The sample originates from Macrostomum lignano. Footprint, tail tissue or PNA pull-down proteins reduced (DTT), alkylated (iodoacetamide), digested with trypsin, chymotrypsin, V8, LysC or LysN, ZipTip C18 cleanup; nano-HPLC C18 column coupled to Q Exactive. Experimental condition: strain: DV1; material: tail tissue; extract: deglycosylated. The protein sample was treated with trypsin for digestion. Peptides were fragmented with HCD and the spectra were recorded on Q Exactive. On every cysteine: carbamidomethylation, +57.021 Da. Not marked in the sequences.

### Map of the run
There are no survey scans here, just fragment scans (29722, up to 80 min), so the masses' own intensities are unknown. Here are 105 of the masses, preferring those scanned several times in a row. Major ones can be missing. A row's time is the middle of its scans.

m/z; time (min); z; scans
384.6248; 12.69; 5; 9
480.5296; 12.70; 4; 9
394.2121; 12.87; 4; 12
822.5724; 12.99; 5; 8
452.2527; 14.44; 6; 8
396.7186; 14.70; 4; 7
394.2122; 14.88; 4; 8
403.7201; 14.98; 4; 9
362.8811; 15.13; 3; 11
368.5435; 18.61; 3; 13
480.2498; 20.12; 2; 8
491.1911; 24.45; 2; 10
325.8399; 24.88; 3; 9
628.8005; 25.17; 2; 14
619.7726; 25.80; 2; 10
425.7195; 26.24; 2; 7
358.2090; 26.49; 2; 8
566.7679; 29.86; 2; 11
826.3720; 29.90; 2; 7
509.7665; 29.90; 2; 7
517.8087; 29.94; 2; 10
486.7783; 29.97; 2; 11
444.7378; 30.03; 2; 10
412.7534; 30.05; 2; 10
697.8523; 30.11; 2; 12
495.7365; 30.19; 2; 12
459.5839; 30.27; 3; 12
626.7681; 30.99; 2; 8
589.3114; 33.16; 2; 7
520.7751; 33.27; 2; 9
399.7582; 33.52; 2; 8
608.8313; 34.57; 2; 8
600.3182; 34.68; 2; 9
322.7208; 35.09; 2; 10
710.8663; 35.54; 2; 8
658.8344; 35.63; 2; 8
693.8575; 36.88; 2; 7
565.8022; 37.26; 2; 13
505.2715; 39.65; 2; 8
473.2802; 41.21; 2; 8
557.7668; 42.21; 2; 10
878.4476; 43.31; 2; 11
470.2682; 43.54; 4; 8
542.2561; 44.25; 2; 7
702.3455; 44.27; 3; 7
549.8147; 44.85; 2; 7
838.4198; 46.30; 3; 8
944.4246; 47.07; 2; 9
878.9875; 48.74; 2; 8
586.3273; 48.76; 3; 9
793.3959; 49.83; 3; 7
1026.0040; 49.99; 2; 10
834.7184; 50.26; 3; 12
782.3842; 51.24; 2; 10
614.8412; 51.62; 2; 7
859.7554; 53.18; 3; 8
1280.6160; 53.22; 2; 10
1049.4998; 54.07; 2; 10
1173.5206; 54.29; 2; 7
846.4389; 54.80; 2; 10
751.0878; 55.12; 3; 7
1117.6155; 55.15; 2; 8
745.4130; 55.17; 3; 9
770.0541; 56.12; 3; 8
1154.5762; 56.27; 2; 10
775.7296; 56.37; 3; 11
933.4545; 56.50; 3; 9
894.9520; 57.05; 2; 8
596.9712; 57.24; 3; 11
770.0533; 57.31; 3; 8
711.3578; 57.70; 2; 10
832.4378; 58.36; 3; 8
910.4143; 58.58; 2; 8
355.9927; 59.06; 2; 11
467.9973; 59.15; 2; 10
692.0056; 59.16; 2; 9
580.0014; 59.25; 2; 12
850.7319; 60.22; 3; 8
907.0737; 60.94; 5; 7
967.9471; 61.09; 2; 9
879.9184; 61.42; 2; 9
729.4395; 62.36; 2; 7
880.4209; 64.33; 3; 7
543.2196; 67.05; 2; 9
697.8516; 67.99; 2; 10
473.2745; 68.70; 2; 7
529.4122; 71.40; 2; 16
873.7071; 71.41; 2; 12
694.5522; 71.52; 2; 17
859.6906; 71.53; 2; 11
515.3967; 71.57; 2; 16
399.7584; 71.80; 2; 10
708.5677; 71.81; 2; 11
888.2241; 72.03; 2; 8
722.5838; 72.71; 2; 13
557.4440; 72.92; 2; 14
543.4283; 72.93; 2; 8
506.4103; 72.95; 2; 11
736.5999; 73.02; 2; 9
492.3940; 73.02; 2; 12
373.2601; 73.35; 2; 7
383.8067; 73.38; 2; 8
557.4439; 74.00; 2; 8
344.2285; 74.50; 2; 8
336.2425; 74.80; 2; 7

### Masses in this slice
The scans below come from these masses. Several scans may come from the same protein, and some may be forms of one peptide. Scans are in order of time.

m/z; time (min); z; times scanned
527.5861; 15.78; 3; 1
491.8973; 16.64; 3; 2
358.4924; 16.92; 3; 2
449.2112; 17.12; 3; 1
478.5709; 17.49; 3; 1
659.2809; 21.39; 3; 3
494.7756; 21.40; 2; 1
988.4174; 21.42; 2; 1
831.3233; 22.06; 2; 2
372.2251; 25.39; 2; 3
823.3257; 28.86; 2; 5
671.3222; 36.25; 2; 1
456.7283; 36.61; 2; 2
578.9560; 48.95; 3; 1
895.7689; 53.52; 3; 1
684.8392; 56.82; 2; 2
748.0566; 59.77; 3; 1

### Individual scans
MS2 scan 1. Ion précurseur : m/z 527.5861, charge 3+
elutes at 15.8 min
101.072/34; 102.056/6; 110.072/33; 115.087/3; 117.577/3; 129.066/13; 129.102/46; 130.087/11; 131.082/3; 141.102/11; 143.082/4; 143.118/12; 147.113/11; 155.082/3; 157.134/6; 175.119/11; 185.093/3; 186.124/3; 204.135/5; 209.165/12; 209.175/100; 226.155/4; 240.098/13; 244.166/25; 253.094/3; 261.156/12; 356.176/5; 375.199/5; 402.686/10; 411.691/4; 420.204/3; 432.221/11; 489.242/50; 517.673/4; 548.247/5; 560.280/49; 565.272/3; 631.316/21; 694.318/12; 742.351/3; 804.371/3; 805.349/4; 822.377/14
Candidates:
#1 QLHADEQQAAGGGGGGK (99%)
Source protein: SANT domain-containing protein (BOX15_Mlig032441g1, A0A267GM44)
Peak annotations:
101.072  a1
102.056  imm. E
110.072  imm. H
115.087  int. AA-CO
129.066  int. AG
129.102  y1-H2O
130.087  y1-NH3
131.082  y3++
143.082  int. AA
147.113  y1
186.124  y2-H2O
204.135  y2
261.156  y3
375.199  y5
402.686  b7-H2O++
411.691  b7++
432.221  y6
489.242  y7
548.247  b5-NH3
560.280  y8
565.272  b5
631.316  y9
694.318  b6
742.351  y10-NH3
804.371  b7-H2O
805.349  b7-NH3
822.377  b7

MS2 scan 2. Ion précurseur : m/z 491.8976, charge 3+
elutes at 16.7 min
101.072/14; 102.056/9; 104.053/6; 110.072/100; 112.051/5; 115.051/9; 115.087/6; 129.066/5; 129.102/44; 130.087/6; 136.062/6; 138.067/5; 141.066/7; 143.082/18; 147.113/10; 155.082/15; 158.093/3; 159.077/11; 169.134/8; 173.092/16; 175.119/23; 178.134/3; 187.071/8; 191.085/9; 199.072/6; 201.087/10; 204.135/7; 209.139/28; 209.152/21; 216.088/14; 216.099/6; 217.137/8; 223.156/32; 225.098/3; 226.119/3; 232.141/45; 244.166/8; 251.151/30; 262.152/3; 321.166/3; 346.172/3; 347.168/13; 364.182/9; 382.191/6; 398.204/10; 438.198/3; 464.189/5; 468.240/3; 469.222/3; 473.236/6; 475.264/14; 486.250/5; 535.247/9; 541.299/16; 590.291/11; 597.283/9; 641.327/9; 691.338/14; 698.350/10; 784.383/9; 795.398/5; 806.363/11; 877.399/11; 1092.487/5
Candidates:
#1 HLMSQADTDKDGR (99%)
Source protein: Reticulocalbin-3 (A0A1I8GA22)
Peak annotations:
101.072  imm. Q
104.053  imm. M
110.072  imm. H
158.093  y1-NH3
159.077  int. AD-CO
175.119  y1
187.071  int. AD
216.099  int. SQ
223.156  a2
232.141  y2
251.151  b2
346.172  y6++
347.168  y3
364.182  b3-H2O
382.191  b3
469.222  b4
475.264  y4
590.291  y5
597.283  b5
691.338  y6
806.363  y7
877.399  y8
1092.487  y10

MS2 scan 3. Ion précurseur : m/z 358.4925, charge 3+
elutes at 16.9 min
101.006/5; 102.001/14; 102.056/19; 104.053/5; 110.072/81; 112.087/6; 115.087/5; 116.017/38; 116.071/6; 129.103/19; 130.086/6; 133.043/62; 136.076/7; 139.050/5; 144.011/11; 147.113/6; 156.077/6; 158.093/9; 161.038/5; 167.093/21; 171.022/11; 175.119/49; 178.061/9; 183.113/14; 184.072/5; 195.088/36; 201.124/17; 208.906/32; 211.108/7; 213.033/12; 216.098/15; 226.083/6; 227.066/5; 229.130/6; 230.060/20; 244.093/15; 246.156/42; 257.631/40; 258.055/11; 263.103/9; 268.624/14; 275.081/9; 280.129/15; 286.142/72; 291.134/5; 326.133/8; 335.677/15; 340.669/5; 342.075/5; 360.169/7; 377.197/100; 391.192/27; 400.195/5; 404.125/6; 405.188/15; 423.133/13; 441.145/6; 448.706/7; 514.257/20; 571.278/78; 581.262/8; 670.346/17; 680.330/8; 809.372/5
Candidates:
#1 CNEVGHMAR (99%)
Source protein: CCHC-type domain-containing protein (BOX15_Mlig001782g2, A0A267EE89)
Peak annotations:
102.056  imm. E
104.053  imm. M
110.072  imm. H
112.087  imm. R-NH3
133.043  a1
158.093  y1-NH3
167.093  int. GH-CO
175.119  y1
195.088  int. GH
216.098  int. NE-CO
226.083  int. NE-H2O
229.130  y2-NH3
244.093  int. NE
246.156  y2
257.631  y4++
258.055  b2-NH3
275.081  b2
286.142  y5++
335.677  y6++
360.169  y3-NH3
377.197  y3
391.192  y7-H2O++
400.195  y7++
404.125  b3
448.706  y8-NH3++
514.257  y4
571.278  y5
670.346  y6

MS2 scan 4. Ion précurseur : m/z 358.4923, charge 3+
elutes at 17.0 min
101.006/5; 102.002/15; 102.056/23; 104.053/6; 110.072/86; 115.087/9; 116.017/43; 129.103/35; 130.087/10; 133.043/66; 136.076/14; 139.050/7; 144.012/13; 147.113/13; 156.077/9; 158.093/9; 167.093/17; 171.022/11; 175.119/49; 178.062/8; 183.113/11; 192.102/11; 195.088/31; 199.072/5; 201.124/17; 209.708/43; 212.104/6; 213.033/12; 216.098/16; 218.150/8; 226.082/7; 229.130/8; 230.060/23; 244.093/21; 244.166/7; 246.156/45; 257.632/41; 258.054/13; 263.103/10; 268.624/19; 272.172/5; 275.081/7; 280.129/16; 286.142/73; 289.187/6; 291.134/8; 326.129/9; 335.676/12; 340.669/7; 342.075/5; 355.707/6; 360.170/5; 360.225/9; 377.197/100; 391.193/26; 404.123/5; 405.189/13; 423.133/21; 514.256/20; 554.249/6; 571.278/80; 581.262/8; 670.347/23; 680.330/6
The same precursor as scan 3 and at about the same time. Recurring here: that scan's y2, y3, y4, y4++, y5, y5++, y6 and y6++.
Candidates:
#1 CNEVGHMAR (99%)
Source protein: CCHC-type domain-containing protein (BOX15_Mlig001782g2, A0A267EE89)
Peak annotations:
102.056  imm. E
104.053  imm. M
110.072  imm. H
133.043  a1
158.093  y1-NH3
167.093  int. GH-CO
175.119  y1
195.088  int. GH
216.098  int. NE-CO
226.082  int. NE-H2O
229.130  y2-NH3
244.093  int. NE
246.156  y2
257.632  y4++
258.054  b2-NH3
275.081  b2
286.142  y5++
326.129  int. GHM
335.676  y6++
360.170  y3-NH3
377.197  y3
391.193  y7-H2O++
404.123  b3
514.256  y4
554.249  y5-NH3
571.278  y5
670.347  y6

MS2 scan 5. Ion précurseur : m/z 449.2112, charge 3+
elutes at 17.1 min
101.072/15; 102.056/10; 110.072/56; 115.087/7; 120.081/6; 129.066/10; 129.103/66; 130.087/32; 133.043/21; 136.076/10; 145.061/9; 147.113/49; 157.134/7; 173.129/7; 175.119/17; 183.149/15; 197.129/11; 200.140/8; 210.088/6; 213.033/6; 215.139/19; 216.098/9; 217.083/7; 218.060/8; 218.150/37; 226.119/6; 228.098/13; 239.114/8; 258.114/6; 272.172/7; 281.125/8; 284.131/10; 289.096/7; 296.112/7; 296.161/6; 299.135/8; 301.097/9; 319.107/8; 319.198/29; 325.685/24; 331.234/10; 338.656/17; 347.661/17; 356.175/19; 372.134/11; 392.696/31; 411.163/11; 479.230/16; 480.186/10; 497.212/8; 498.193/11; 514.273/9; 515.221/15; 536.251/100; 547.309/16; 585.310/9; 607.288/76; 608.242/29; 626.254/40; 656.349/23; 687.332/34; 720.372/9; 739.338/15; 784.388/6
Candidates:
#1 DGTHSQLAGCTAK (99%)
Source protein: L-type lectin-like domain-containing protein (A0A1I8H1N2)
Peak annotations:
101.072  imm. Q
110.072  imm. H
129.066  int. AG
129.103  y1-H2O
130.087  y1-NH3
133.043  imm. C(cam)
145.061  a2
147.113  y1
200.140  y2-H2O
216.098  int. SQ
218.060  int. GC
218.150  y2
239.114  int. TH
289.096  int. AGC
301.097  int. GCT-H2O
319.107  int. GCT
319.198  y3
411.163  b4
479.230  y4
480.186  b5-H2O
498.193  b5
536.251  y5
607.288  y6
608.242  b6-H2O
626.254  b6
720.372  y7
739.338  b7

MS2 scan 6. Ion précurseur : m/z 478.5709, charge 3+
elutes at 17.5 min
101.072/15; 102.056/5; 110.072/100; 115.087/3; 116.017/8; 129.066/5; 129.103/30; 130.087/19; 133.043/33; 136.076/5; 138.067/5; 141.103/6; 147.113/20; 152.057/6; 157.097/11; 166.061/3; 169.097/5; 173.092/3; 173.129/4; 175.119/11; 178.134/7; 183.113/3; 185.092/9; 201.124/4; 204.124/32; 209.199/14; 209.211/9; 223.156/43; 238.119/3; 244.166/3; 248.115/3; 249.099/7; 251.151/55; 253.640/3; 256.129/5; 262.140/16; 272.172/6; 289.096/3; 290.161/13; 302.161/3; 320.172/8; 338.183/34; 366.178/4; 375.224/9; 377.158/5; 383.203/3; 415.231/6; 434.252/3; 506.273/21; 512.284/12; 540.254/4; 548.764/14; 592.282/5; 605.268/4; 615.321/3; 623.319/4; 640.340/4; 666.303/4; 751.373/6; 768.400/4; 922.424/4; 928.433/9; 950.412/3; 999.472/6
Candidates:
#1 HLSPACQQHLDK (99%)
Source protein: Uncharacterized protein (BOX15_Mlig006671g2, A0A267DR17)
Peak annotations:
101.072  imm. Q
110.072  imm. H
129.103  y1-H2O
130.087  y1-NH3
133.043  imm. C(cam)
141.103  int. PA-CO
147.113  y1
157.097  int. SP-CO
169.097  int. PA
173.129  int. LS-CO
183.113  int. LS-H2O
185.092  int. SP
201.124  int. LS
223.156  a2
238.119  int. SPA-H2O
251.151  b2
253.640  b5++
256.129  int. SPA
262.140  y2
289.096  int. CQ
320.172  b3-H2O
338.183  b3
366.178  y9+++
375.224  y3
506.273  b5
512.284  y4
540.254  y9-NH3++
548.764  y9++
592.282  y10++
623.319  y5-NH3
640.340  y5
666.303  b6
751.373  y6-NH3
768.400  y6
922.424  b8
928.433  y7
999.472  y8

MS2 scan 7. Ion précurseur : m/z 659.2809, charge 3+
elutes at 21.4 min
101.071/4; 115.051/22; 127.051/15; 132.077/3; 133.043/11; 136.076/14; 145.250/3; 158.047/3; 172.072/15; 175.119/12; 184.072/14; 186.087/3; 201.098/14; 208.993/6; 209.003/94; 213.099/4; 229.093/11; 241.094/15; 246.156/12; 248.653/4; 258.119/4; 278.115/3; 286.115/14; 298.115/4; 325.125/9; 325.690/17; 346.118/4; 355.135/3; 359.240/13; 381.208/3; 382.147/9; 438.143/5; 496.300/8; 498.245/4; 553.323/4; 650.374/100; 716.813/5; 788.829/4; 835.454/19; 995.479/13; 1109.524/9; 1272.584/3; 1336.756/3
Candidates:
#1 GGGGGGGGSCYNCGQPGHLAR (99%)
Source protein: CCHC-type domain-containing protein (BOX15_Mlig001782g2, A0A267EE89)
Peak annotations:
101.071  imm. Q
115.051  b2
133.043  imm. C(cam)
136.076  imm. Y
172.072  b3
175.119  y1
186.087  int. GQ
201.098  a4
229.093  b4
246.156  y2
248.653  y4++
258.119  a5
278.115  int. YN
286.115  b5
325.125  b6-H2O
325.690  y6++
346.118  int. CGQ
359.240  y3
381.208  y7-NH3++
382.147  b7-H2O
438.143  int. CYN
496.300  y4
498.245  y9++
553.323  y5
650.374  y6
716.813  y12++
835.454  y8
995.479  y9
1109.524  y10
1272.584  y11

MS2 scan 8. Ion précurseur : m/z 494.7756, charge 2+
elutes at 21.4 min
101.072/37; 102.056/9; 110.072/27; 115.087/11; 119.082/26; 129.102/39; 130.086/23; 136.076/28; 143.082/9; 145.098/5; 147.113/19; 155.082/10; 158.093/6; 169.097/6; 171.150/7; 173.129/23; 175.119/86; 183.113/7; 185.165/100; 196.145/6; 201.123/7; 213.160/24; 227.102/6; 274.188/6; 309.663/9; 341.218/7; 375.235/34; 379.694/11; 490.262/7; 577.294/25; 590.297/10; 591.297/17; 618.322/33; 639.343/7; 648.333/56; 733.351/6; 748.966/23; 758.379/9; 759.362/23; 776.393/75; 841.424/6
Candidates:
#1 LVQASDTVR (99%)
Source protein: Vesicle-fusing ATPase (BOX15_Mlig002163g1, A0A267EP18)
Peak annotations:
101.072  imm. Q
158.093  y1-NH3
173.129  int. TV-CO
175.119  y1
183.113  int. TV-H2O
185.165  a2
201.123  int. TV
213.160  b2
274.188  y2
341.218  b3
375.235  y3
379.694  y7-H2O++
490.262  y4
577.294  y5
648.333  y6
758.379  y7-H2O
759.362  y7-NH3
776.393  y7

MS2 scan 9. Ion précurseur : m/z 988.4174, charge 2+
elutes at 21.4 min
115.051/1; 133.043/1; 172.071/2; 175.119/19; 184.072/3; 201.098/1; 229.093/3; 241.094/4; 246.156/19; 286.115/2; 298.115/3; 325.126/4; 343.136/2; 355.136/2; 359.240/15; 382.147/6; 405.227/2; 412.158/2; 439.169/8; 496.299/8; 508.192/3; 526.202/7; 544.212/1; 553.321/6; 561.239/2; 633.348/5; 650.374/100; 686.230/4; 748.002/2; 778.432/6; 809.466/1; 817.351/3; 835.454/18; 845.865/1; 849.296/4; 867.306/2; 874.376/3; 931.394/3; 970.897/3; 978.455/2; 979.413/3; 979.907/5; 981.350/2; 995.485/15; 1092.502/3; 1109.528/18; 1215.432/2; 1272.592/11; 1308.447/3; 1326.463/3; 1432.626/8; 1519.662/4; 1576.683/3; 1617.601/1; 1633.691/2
Same neutral mass as scan 7, at another charge and at about the same time. Shared peaks include scan 7's y3, y4, y5, y6, y8, y9, y10 and y11.
Candidates:
#1 GGGGGGGGSCYNCGQPGHLAR (99%)
Source protein: CCHC-type domain-containing protein (BOX15_Mlig001782g2, A0A267EE89)
Peak annotations:
115.051  b2
133.043  imm. C(cam)
172.071  b3
175.119  y1
201.098  a4
229.093  b4
246.156  y2
286.115  b5
325.126  b6-H2O
343.136  b6
359.240  y3
382.147  b7-H2O
405.227  int. PGHL
439.169  b8-H2O
496.299  y4
526.202  b9-H2O
544.212  b9
553.321  y5
633.348  y6-NH3
650.374  y6
686.230  b10-H2O
778.432  y7
817.351  y15++
835.454  y8
845.865  y16++
849.296  b11-H2O
867.306  b11
874.376  y17++
931.394  y19++
978.455  y9-NH3
979.413  parent-H2O++
979.907  parent-NH3++
981.350  b12
995.485  y9
1092.502  y10-NH3
1109.528  y10
1272.592  y11
1308.447  b15-H2O
1326.463  b15
1432.626  y12
1519.662  y13
1576.683  y14
1617.601  b18
1633.691  y15

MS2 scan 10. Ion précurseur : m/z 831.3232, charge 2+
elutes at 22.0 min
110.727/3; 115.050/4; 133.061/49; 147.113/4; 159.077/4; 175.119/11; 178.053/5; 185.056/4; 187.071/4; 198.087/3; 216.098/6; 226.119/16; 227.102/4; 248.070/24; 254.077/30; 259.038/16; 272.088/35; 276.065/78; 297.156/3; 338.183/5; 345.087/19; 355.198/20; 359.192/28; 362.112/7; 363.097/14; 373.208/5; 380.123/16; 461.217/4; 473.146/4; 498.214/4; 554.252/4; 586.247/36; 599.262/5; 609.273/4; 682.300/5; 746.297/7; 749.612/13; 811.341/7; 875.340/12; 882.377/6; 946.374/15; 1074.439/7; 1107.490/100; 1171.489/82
Candidates:
#1 DCSQPQAEM[Oxidation]TCYR (99%)
Source protein: CCHC-type domain-containing protein (BOX15_Mlig001782g2, A0A267EE89)
Peak annotations:
175.119  y1
198.087  int. SQ-H2O
216.098  int. SQ
226.119  int. QP
248.070  a2
276.065  b2
297.156  int. PQA
338.183  y2
345.087  b3-H2O
363.097  b3
473.146  b4-H2O
498.214  y3
554.252  y9-CH4SO++
586.247  y9++
599.262  y4
682.300  y5-CH4SO
746.297  y5
811.341  y6-CH4SO
875.340  y6
882.377  y7-CH4SO
946.374  y7
1074.439  y8
1107.490  y9-CH4SO
1171.489  y9

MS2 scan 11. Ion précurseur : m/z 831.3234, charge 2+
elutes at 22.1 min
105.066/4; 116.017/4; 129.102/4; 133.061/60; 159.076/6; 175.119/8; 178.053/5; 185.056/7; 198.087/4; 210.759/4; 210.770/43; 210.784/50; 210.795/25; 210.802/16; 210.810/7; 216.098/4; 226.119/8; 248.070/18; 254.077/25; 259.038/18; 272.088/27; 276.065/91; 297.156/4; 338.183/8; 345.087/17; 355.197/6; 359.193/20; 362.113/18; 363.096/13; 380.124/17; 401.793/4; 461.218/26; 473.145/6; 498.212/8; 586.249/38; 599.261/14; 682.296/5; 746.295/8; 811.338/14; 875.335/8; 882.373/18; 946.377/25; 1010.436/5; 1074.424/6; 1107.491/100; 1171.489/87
The same precursor as scan 10 and at about the same time. Recurring here: that scan's y2, y3, y4, y5, y6, y7, y9 and y9++.
Candidates:
#1 DCSQPQAEM[Oxidation]TCYR (99%)
Source protein: CCHC-type domain-containing protein (BOX15_Mlig001782g2, A0A267EE89)
Peak annotations:
175.119  y1
248.070  a2
276.065  b2
297.156  int. PQA
338.183  y2
345.087  b3-H2O
363.096  b3
473.145  b4-H2O
498.212  y3
586.249  y9++
599.261  y4
682.296  y5-CH4SO
746.295  y5
811.338  y6-CH4SO
875.335  y6
882.373  y7-CH4SO
946.377  y7
1010.436  y8-CH4SO
1107.491  y9-CH4SO
1171.489  y9

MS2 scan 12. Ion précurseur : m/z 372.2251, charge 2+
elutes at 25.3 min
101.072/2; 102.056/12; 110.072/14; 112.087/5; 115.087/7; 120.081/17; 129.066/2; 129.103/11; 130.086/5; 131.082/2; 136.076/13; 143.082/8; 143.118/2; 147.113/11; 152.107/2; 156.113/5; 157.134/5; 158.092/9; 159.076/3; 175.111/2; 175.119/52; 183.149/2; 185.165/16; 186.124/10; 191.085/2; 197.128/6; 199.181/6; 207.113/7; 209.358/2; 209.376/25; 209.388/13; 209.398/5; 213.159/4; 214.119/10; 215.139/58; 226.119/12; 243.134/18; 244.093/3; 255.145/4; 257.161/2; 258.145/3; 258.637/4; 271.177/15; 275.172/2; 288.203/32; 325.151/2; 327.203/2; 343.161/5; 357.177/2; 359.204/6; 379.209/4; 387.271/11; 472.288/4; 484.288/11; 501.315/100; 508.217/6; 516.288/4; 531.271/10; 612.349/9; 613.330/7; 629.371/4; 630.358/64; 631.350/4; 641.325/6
Candidates:
#1 IEGGVLR (40%)
#2 LEGGVLR (40%)
I/L variants: identical fragment masses.
Source protein: RNase H domain-containing protein (A0A1I8J5E4), if the peptide is right
Peak annotations for the first candidate:
102.056  imm. E
112.087  imm. R-NH3
158.092  y1-NH3
175.119  y1
185.165  int. VL-CO
213.159  int. VL
214.119  int. GGV
215.139  a2
243.134  b2
244.093  int. EGG
271.177  y2-NH3
288.203  y2
327.203  int. GGVL
343.161  int. EGGV
357.177  b4
387.271  y3
484.288  y5-NH3
501.315  y5
612.349  y6-H2O
613.330  y6-NH3
630.358  y6

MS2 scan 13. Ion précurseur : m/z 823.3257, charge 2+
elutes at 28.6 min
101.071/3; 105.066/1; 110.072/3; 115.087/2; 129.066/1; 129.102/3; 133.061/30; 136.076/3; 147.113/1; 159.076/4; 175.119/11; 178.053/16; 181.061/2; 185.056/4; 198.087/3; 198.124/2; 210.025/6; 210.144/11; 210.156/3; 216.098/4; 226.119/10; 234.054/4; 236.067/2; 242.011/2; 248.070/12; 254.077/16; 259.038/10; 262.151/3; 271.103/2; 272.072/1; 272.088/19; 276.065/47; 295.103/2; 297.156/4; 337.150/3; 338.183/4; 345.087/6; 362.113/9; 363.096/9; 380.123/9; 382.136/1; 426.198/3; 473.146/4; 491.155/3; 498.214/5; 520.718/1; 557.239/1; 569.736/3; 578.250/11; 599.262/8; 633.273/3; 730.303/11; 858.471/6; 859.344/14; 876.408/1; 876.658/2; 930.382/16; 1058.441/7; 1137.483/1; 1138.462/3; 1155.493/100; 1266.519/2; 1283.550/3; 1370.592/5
Relative to scan 10, the neutral mass is about 16.00 Da lighter. Shared peaks include scan 10's b2, b3, y1, y2, y3 and y4. Moved by the same mass: scan 10's y5 to 730.303, y6 to 859.344, y7 to 930.382, y8 to 1058.441, y9 to 1155.493.
Candidates:
#1 DCSQPQAEMTCYR (99%)
Source protein: CCHC-type domain-containing protein (BOX15_Mlig001782g2, A0A267EE89)
Peak annotations:
101.071  imm. Q
136.076  imm. Y
175.119  y1
198.087  int. SQ-H2O
198.124  int. QP-CO
216.098  int. SQ
226.119  int. QP
248.070  a2
276.065  b2
297.156  int. PQA
338.183  y2
345.087  b3-H2O
363.096  b3
426.198  int. PQAE
473.146  b4-H2O
491.155  b4
498.214  y3
520.718  y8-H2O++
557.239  int. PQAEM
569.736  y9-NH3++
578.250  y9++
599.262  y4
633.273  y10-H2O++
730.303  y5
859.344  y6
930.382  y7
1058.441  y8
1137.483  y9-H2O
1138.462  y9-NH3
1155.493  y9
1266.519  y10-NH3
1283.550  y10
1370.592  y11

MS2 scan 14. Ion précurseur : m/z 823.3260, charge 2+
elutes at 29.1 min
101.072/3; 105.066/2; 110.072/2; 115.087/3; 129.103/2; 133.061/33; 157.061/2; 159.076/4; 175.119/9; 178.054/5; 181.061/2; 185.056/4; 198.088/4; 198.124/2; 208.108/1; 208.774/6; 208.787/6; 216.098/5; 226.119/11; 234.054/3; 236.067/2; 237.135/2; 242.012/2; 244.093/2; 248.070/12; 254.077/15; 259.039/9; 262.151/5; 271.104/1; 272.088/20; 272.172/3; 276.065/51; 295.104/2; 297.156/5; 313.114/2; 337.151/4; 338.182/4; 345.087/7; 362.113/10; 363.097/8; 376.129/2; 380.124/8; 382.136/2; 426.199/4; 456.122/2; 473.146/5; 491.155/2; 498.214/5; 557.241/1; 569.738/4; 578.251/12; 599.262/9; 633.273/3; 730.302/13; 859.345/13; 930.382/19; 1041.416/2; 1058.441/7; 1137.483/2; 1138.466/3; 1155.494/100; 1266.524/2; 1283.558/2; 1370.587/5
The same precursor as scan 13 and at about the same time. Shared peaks include scan 13's y5, y6, y7, y8, y9, y9++, y10 and y11.
Candidates:
#1 DCSQPQAEMTCYR (99%)
Source protein: CCHC-type domain-containing protein (BOX15_Mlig001782g2, A0A267EE89)
Peak annotations:
101.072  imm. Q
175.119  y1
198.088  int. SQ-H2O
198.124  int. QP-CO
216.098  int. SQ
226.119  int. QP
248.070  a2
276.065  b2
297.156  int. PQA
338.182  y2
345.087  b3-H2O
363.097  b3
376.129  int. CSQ
426.199  int. PQAE
473.146  b4-H2O
491.155  b4
498.214  y3
557.241  int. PQAEM
569.738  y9-NH3++
578.251  y9++
599.262  y4
633.273  y10-H2O++
730.302  y5
859.345  y6
930.382  y7
1041.416  y8-NH3
1058.441  y8
1137.483  y9-H2O
1138.466  y9-NH3
1155.494  y9
1266.524  y10-NH3
1283.558  y10
1370.587  y11

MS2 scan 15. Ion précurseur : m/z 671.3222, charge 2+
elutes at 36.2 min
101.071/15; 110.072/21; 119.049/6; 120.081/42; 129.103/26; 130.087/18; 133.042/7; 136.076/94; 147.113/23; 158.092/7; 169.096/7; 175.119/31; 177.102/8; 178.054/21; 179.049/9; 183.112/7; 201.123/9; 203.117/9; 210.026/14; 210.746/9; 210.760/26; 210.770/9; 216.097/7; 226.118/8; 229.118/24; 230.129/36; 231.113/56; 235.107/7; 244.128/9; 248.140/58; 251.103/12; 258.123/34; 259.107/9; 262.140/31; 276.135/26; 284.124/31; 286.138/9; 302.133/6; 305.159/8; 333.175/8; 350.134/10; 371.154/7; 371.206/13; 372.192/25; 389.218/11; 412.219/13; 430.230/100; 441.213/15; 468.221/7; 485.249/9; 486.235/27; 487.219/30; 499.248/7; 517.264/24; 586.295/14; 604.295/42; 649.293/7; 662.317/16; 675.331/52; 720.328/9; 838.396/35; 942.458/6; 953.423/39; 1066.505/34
Candidates:
#1 QFLDYASSPADK (99%)
Source protein: Reticulocalbin-3 (A0A1I8GA22)
Peak annotations:
101.071  a1
120.081  imm. F
129.103  y1-H2O
130.087  y1-NH3
136.076  imm. Y
147.113  y1
169.096  int. PA
201.123  int. LD-CO
229.118  int. LD
235.107  int. YA
244.128  y2-H2O
248.140  a2
258.123  b2-H2O
259.107  b2-NH3
262.140  y2
276.135  b2
284.124  int. PAD
333.175  y3
350.134  int. DYA
371.154  int. SPAD
371.206  b3-H2O
372.192  b3-NH3
389.218  b3
412.219  y4-H2O
430.230  y4
486.235  b4-H2O
487.219  b4-NH3
499.248  y5-H2O
517.264  y5
604.295  y6
649.293  b5-H2O
662.317  parent-H2O++
675.331  y7
838.396  y8
953.423  y9
1066.505  y10

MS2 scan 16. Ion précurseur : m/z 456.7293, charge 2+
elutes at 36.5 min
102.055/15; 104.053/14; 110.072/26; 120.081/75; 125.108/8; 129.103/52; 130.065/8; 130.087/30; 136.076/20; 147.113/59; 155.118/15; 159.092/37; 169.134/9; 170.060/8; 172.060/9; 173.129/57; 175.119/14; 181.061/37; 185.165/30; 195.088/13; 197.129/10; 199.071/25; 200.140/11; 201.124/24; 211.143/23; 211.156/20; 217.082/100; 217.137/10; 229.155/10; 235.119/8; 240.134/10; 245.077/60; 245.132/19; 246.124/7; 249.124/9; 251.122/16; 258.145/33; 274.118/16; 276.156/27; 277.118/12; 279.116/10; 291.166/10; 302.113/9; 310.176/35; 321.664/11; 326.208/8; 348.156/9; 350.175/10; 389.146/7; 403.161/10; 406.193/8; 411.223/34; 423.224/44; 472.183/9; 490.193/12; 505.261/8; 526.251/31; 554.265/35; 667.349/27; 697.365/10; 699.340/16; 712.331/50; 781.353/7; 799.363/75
Candidates:
#1 LSWDTYK (98%)
Source protein: Reticulocalbin-3 (A0A1I8GA22)
Peak annotations:
129.103  y1-H2O
130.087  y1-NH3
136.076  imm. Y
147.113  y1
159.092  imm. W
173.129  a2
201.124  b2
310.176  y2
348.156  y5-NH3++
389.146  int. SWD
403.161  int. WDT
411.223  y3
490.193  int. SWDT
526.251  y4
712.331  y5
781.353  y6-H2O
799.363  y6

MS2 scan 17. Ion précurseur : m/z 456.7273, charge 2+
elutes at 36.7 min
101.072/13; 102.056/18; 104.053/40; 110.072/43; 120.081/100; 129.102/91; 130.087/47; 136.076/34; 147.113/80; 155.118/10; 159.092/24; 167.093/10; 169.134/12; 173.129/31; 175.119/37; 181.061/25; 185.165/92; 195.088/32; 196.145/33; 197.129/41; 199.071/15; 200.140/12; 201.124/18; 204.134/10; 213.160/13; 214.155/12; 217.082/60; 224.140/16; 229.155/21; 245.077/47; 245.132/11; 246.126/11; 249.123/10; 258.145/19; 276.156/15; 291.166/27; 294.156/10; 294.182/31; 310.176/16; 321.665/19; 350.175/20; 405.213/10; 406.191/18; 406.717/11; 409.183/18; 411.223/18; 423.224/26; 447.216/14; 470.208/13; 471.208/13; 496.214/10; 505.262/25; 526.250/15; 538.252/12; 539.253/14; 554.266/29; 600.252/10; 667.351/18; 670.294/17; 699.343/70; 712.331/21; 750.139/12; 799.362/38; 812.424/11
The same precursor as scan 16 and at about the same time. The peaks in common include scan 16's b2, y1, y2, y3, y4, y5 and y6.
Candidates:
#1 LSWDTYK (95%)
Source protein: Reticulocalbin-3 (A0A1I8GA22)
Peak annotations:
129.102  y1-H2O
130.087  y1-NH3
136.076  imm. Y
147.113  y1
159.092  imm. W
173.129  a2
201.124  b2
310.176  y2
411.223  y3
526.250  y4
712.331  y5
799.362  y6

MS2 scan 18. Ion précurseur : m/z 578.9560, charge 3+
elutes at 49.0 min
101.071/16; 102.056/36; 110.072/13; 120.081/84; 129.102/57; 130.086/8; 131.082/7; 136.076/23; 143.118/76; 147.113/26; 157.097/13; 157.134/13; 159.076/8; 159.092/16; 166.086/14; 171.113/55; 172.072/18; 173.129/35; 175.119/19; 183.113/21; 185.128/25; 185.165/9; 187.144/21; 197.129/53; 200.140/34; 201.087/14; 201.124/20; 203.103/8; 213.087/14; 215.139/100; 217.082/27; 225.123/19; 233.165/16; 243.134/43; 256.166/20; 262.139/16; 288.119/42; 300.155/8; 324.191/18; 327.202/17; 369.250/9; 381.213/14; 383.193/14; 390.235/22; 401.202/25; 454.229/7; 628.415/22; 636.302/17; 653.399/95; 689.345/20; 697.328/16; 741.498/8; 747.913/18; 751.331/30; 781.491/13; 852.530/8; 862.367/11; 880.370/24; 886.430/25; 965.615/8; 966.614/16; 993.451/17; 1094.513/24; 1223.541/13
Candidates:
#1 ELVGLETLEDMDKDK (99%)
Source protein: Reticulocalbin-3 (A0A1I8GA22)
Peak annotations:
102.056  a1
129.102  y1-H2O
130.086  y1-NH3
147.113  y1
215.139  a2
225.123  b2-H2O
243.134  b2
262.139  y2
300.155  int. GLE
324.191  b3-H2O
381.213  b4-H2O
390.235  y3
401.202  int. GLET
636.302  y5
697.328  y12++
751.331  y6
862.367  y7-H2O
880.370  y7
993.451  y8
1223.541  y10

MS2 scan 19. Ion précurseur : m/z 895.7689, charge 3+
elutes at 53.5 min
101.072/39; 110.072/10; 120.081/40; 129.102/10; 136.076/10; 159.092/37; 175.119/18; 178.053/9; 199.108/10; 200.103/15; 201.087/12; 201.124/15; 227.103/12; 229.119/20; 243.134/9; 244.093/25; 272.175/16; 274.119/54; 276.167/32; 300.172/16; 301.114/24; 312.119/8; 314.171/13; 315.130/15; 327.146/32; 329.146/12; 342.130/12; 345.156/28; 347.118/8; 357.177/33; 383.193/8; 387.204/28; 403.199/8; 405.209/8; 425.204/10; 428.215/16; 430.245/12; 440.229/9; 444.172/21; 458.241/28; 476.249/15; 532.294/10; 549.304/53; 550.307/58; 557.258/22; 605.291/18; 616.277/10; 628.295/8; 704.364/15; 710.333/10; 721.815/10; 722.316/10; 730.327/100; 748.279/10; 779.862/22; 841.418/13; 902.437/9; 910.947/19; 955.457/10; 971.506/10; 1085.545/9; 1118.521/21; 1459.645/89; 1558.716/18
Candidates:
#1 LDQAEIASWIVPEDYNHVEAETR (99%)
Source protein: Reticulocalbin-3 (A0A1I8GA22)
Peak annotations:
101.072  imm. Q
110.072  imm. H
136.076  imm. Y
159.092  imm. W
175.119  y1
199.108  int. PE-CO
200.103  int. QA
201.087  int. AE
201.124  a2
227.103  int. PE
229.119  b2
243.134  int. EI
244.093  int. DQ
272.175  int. WI-CO
274.119  int. SW
276.167  y2
300.172  int. WI
314.171  int. AEI
315.130  int. DQA
327.146  int. ASW-H2O
329.146  int. QAE
342.130  int. PED
345.156  int. ASW
357.177  b3
387.204  y3-H2O
405.209  y3
428.215  b4
444.172  int. DQAE
458.241  y4-H2O
476.249  y4
557.258  b5
605.291  y5
704.364  y6
721.815  y12-NH3++
722.316  y12-NH3++ iso1
730.327  y12++
779.862  y13++
841.418  y7
955.457  y8
1118.521  y9
1459.645  y12
1558.716  y13

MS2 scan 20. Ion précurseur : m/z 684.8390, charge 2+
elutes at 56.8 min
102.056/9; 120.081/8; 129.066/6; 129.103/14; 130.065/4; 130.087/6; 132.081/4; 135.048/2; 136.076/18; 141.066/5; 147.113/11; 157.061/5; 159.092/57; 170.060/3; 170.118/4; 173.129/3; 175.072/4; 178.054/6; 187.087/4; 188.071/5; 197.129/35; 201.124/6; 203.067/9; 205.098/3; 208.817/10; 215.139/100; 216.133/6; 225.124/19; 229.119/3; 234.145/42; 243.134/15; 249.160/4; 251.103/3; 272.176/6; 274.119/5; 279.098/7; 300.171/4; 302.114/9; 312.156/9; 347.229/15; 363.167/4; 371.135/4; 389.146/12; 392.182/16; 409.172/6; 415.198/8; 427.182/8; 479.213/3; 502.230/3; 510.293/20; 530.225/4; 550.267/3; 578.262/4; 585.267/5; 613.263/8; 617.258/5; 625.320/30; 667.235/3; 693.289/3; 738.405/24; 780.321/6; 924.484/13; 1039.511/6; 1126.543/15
Candidates:
#1 ELSDWIDYISK (99%)
Source protein: Reticulocalbin-3 (A0A1I8GA22)
Peak annotations:
102.056  a1
129.103  y1-H2O
130.087  y1-NH3
136.076  imm. Y
147.113  y1
159.092  imm. W
173.129  int. LS-CO
175.072  int. SD-CO
201.124  int. LS
203.067  int. SD
215.139  a2
216.133  y2-H2O
225.124  b2-H2O
229.119  int. ID
234.145  y2
243.134  b2
251.103  int. DY-CO
272.176  int. WI-CO
274.119  int. DW-CO
279.098  int. DY
300.171  int. WI
302.114  int. DW
312.156  b3-H2O
347.229  y3
371.135  int. SDW-H2O
389.146  int. SDW
392.182  int. IDY
415.198  int. DWI
427.182  b4-H2O
479.213  int. DYIS
502.230  int. LSDW
510.293  y4
530.225  int. DWID
578.262  int. WIDY
613.263  b5-H2O
625.320  y5
738.405  y6
924.484  y7
1039.511  y8
1126.543  y9

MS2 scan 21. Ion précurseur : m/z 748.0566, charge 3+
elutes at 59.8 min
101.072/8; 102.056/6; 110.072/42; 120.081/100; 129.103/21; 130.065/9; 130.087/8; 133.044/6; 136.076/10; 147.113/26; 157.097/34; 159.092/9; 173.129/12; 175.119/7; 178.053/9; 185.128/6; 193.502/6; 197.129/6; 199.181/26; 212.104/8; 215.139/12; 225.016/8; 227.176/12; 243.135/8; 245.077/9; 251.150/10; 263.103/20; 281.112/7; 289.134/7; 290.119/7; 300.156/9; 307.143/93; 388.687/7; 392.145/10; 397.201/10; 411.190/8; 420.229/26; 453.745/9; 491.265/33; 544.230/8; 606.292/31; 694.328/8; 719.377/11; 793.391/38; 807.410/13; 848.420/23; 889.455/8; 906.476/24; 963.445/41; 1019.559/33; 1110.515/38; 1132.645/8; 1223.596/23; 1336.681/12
Candidates:
#1 VGNNSALHIIIFDEIDAICK (99%)
Source protein: Vesicle-fusing ATPase (BOX15_Mlig002163g1, A0A267EP18)
Peak annotations:
102.056  imm. E
110.072  imm. H
120.081  imm. F
129.103  a2
130.087  y1-NH3
133.044  imm. C(cam)
147.113  y1
157.097  b2
185.128  int. AL
199.181  int. II-CO
215.139  int. EI-CO
227.176  int. II
243.135  int. EI
245.077  int. DE
251.150  int. LH
263.103  int. FD
289.134  y2-H2O
290.119  y2-NH3
300.156  int. IDA
307.143  y2
388.687  b8-NH3++
392.145  int. FDE
397.201  b8++
420.229  y3
453.745  b9++
491.265  y4
606.292  y5
719.377  y6
793.391  b8
848.420  y7
889.455  b9-NH3
906.476  b9
963.445  y8
1019.559  b10
1110.515  y9
1132.645  b11
1223.596  y10
1336.681  y11

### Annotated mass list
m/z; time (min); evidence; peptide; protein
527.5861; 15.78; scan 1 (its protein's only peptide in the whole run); QLHADEQQAAGGGGGGK; SANT domain-containing protein (A0A267GM44) (rests on one peptide)
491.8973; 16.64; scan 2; HLMSQADTDKDGR; Reticulocalbin-3 (A0A1I8GA22)
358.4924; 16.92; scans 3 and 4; CNEVGHMAR; CCHC-type domain-containing protein (A0A267EE89)
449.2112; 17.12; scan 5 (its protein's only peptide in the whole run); DGTHSQLAGCTAK; L-type lectin-like domain-containing protein (A0A1I8H1N2) (rests on one peptide)
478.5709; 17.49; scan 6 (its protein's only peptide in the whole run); HLSPACQQHLDK; Uncharacterized protein (A0A267DR17) (rests on one peptide)
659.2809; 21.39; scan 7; GGGGGGGGSCYNCGQPGHLAR; CCHC-type domain-containing protein (A0A267EE89)
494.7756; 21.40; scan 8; LVQASDTVR; Vesicle-fusing ATPase (A0A267EP18)
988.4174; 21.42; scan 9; GGGGGGGGSCYNCGQPGHLAR; CCHC-type domain-containing protein (A0A267EE89)
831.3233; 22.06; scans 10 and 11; DCSQPQAEM[Oxidation]TCYR; CCHC-type domain-containing protein (A0A267EE89)
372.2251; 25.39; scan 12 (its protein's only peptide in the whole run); IEGGVLR (only a guess); RNase H domain-containing protein (A0A1I8J5E4), if the peptide is right (rests on one peptide)
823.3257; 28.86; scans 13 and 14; DCSQPQAEMTCYR; CCHC-type domain-containing protein (A0A267EE89)
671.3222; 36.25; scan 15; QFLDYASSPADK; Reticulocalbin-3 (A0A1I8GA22)
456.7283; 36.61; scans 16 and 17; LSWDTYK; Reticulocalbin-3 (A0A1I8GA22)
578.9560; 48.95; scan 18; ELVGLETLEDMDKDK; Reticulocalbin-3 (A0A1I8GA22)
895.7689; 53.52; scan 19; LDQAEIASWIVPEDYNHVEAETR; Reticulocalbin-3 (A0A1I8GA22)
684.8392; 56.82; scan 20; ELSDWIDYISK; Reticulocalbin-3 (A0A1I8GA22)
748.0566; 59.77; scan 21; VGNNSALHIIIFDEIDAICK; Vesicle-fusing ATPase (A0A267EP18)

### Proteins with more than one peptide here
- Scans 2, 15, 16, 17, 18, 19 and 20: 6 peptides of Reticulocalbin-3 (A0A1I8GA22). These scans cover residues 114-124, 134-152, 205-219 and 264-299 of its 330 residues.
- Scans 3, 4, 7, 9, 10, 11, 13 and 14: 3 peptides of CCHC-type domain-containing protein (BOX15_Mlig001782g2, A0A267EE89). These scans cover residues 47-67 and 137-158 of its 172 residues.
- Scans 8 and 21: 2 peptides of Vesicle-fusing ATPase (BOX15_Mlig002163g1, A0A267EP18). These scans cover residues 320-339 and 460-468 of its 753 residues.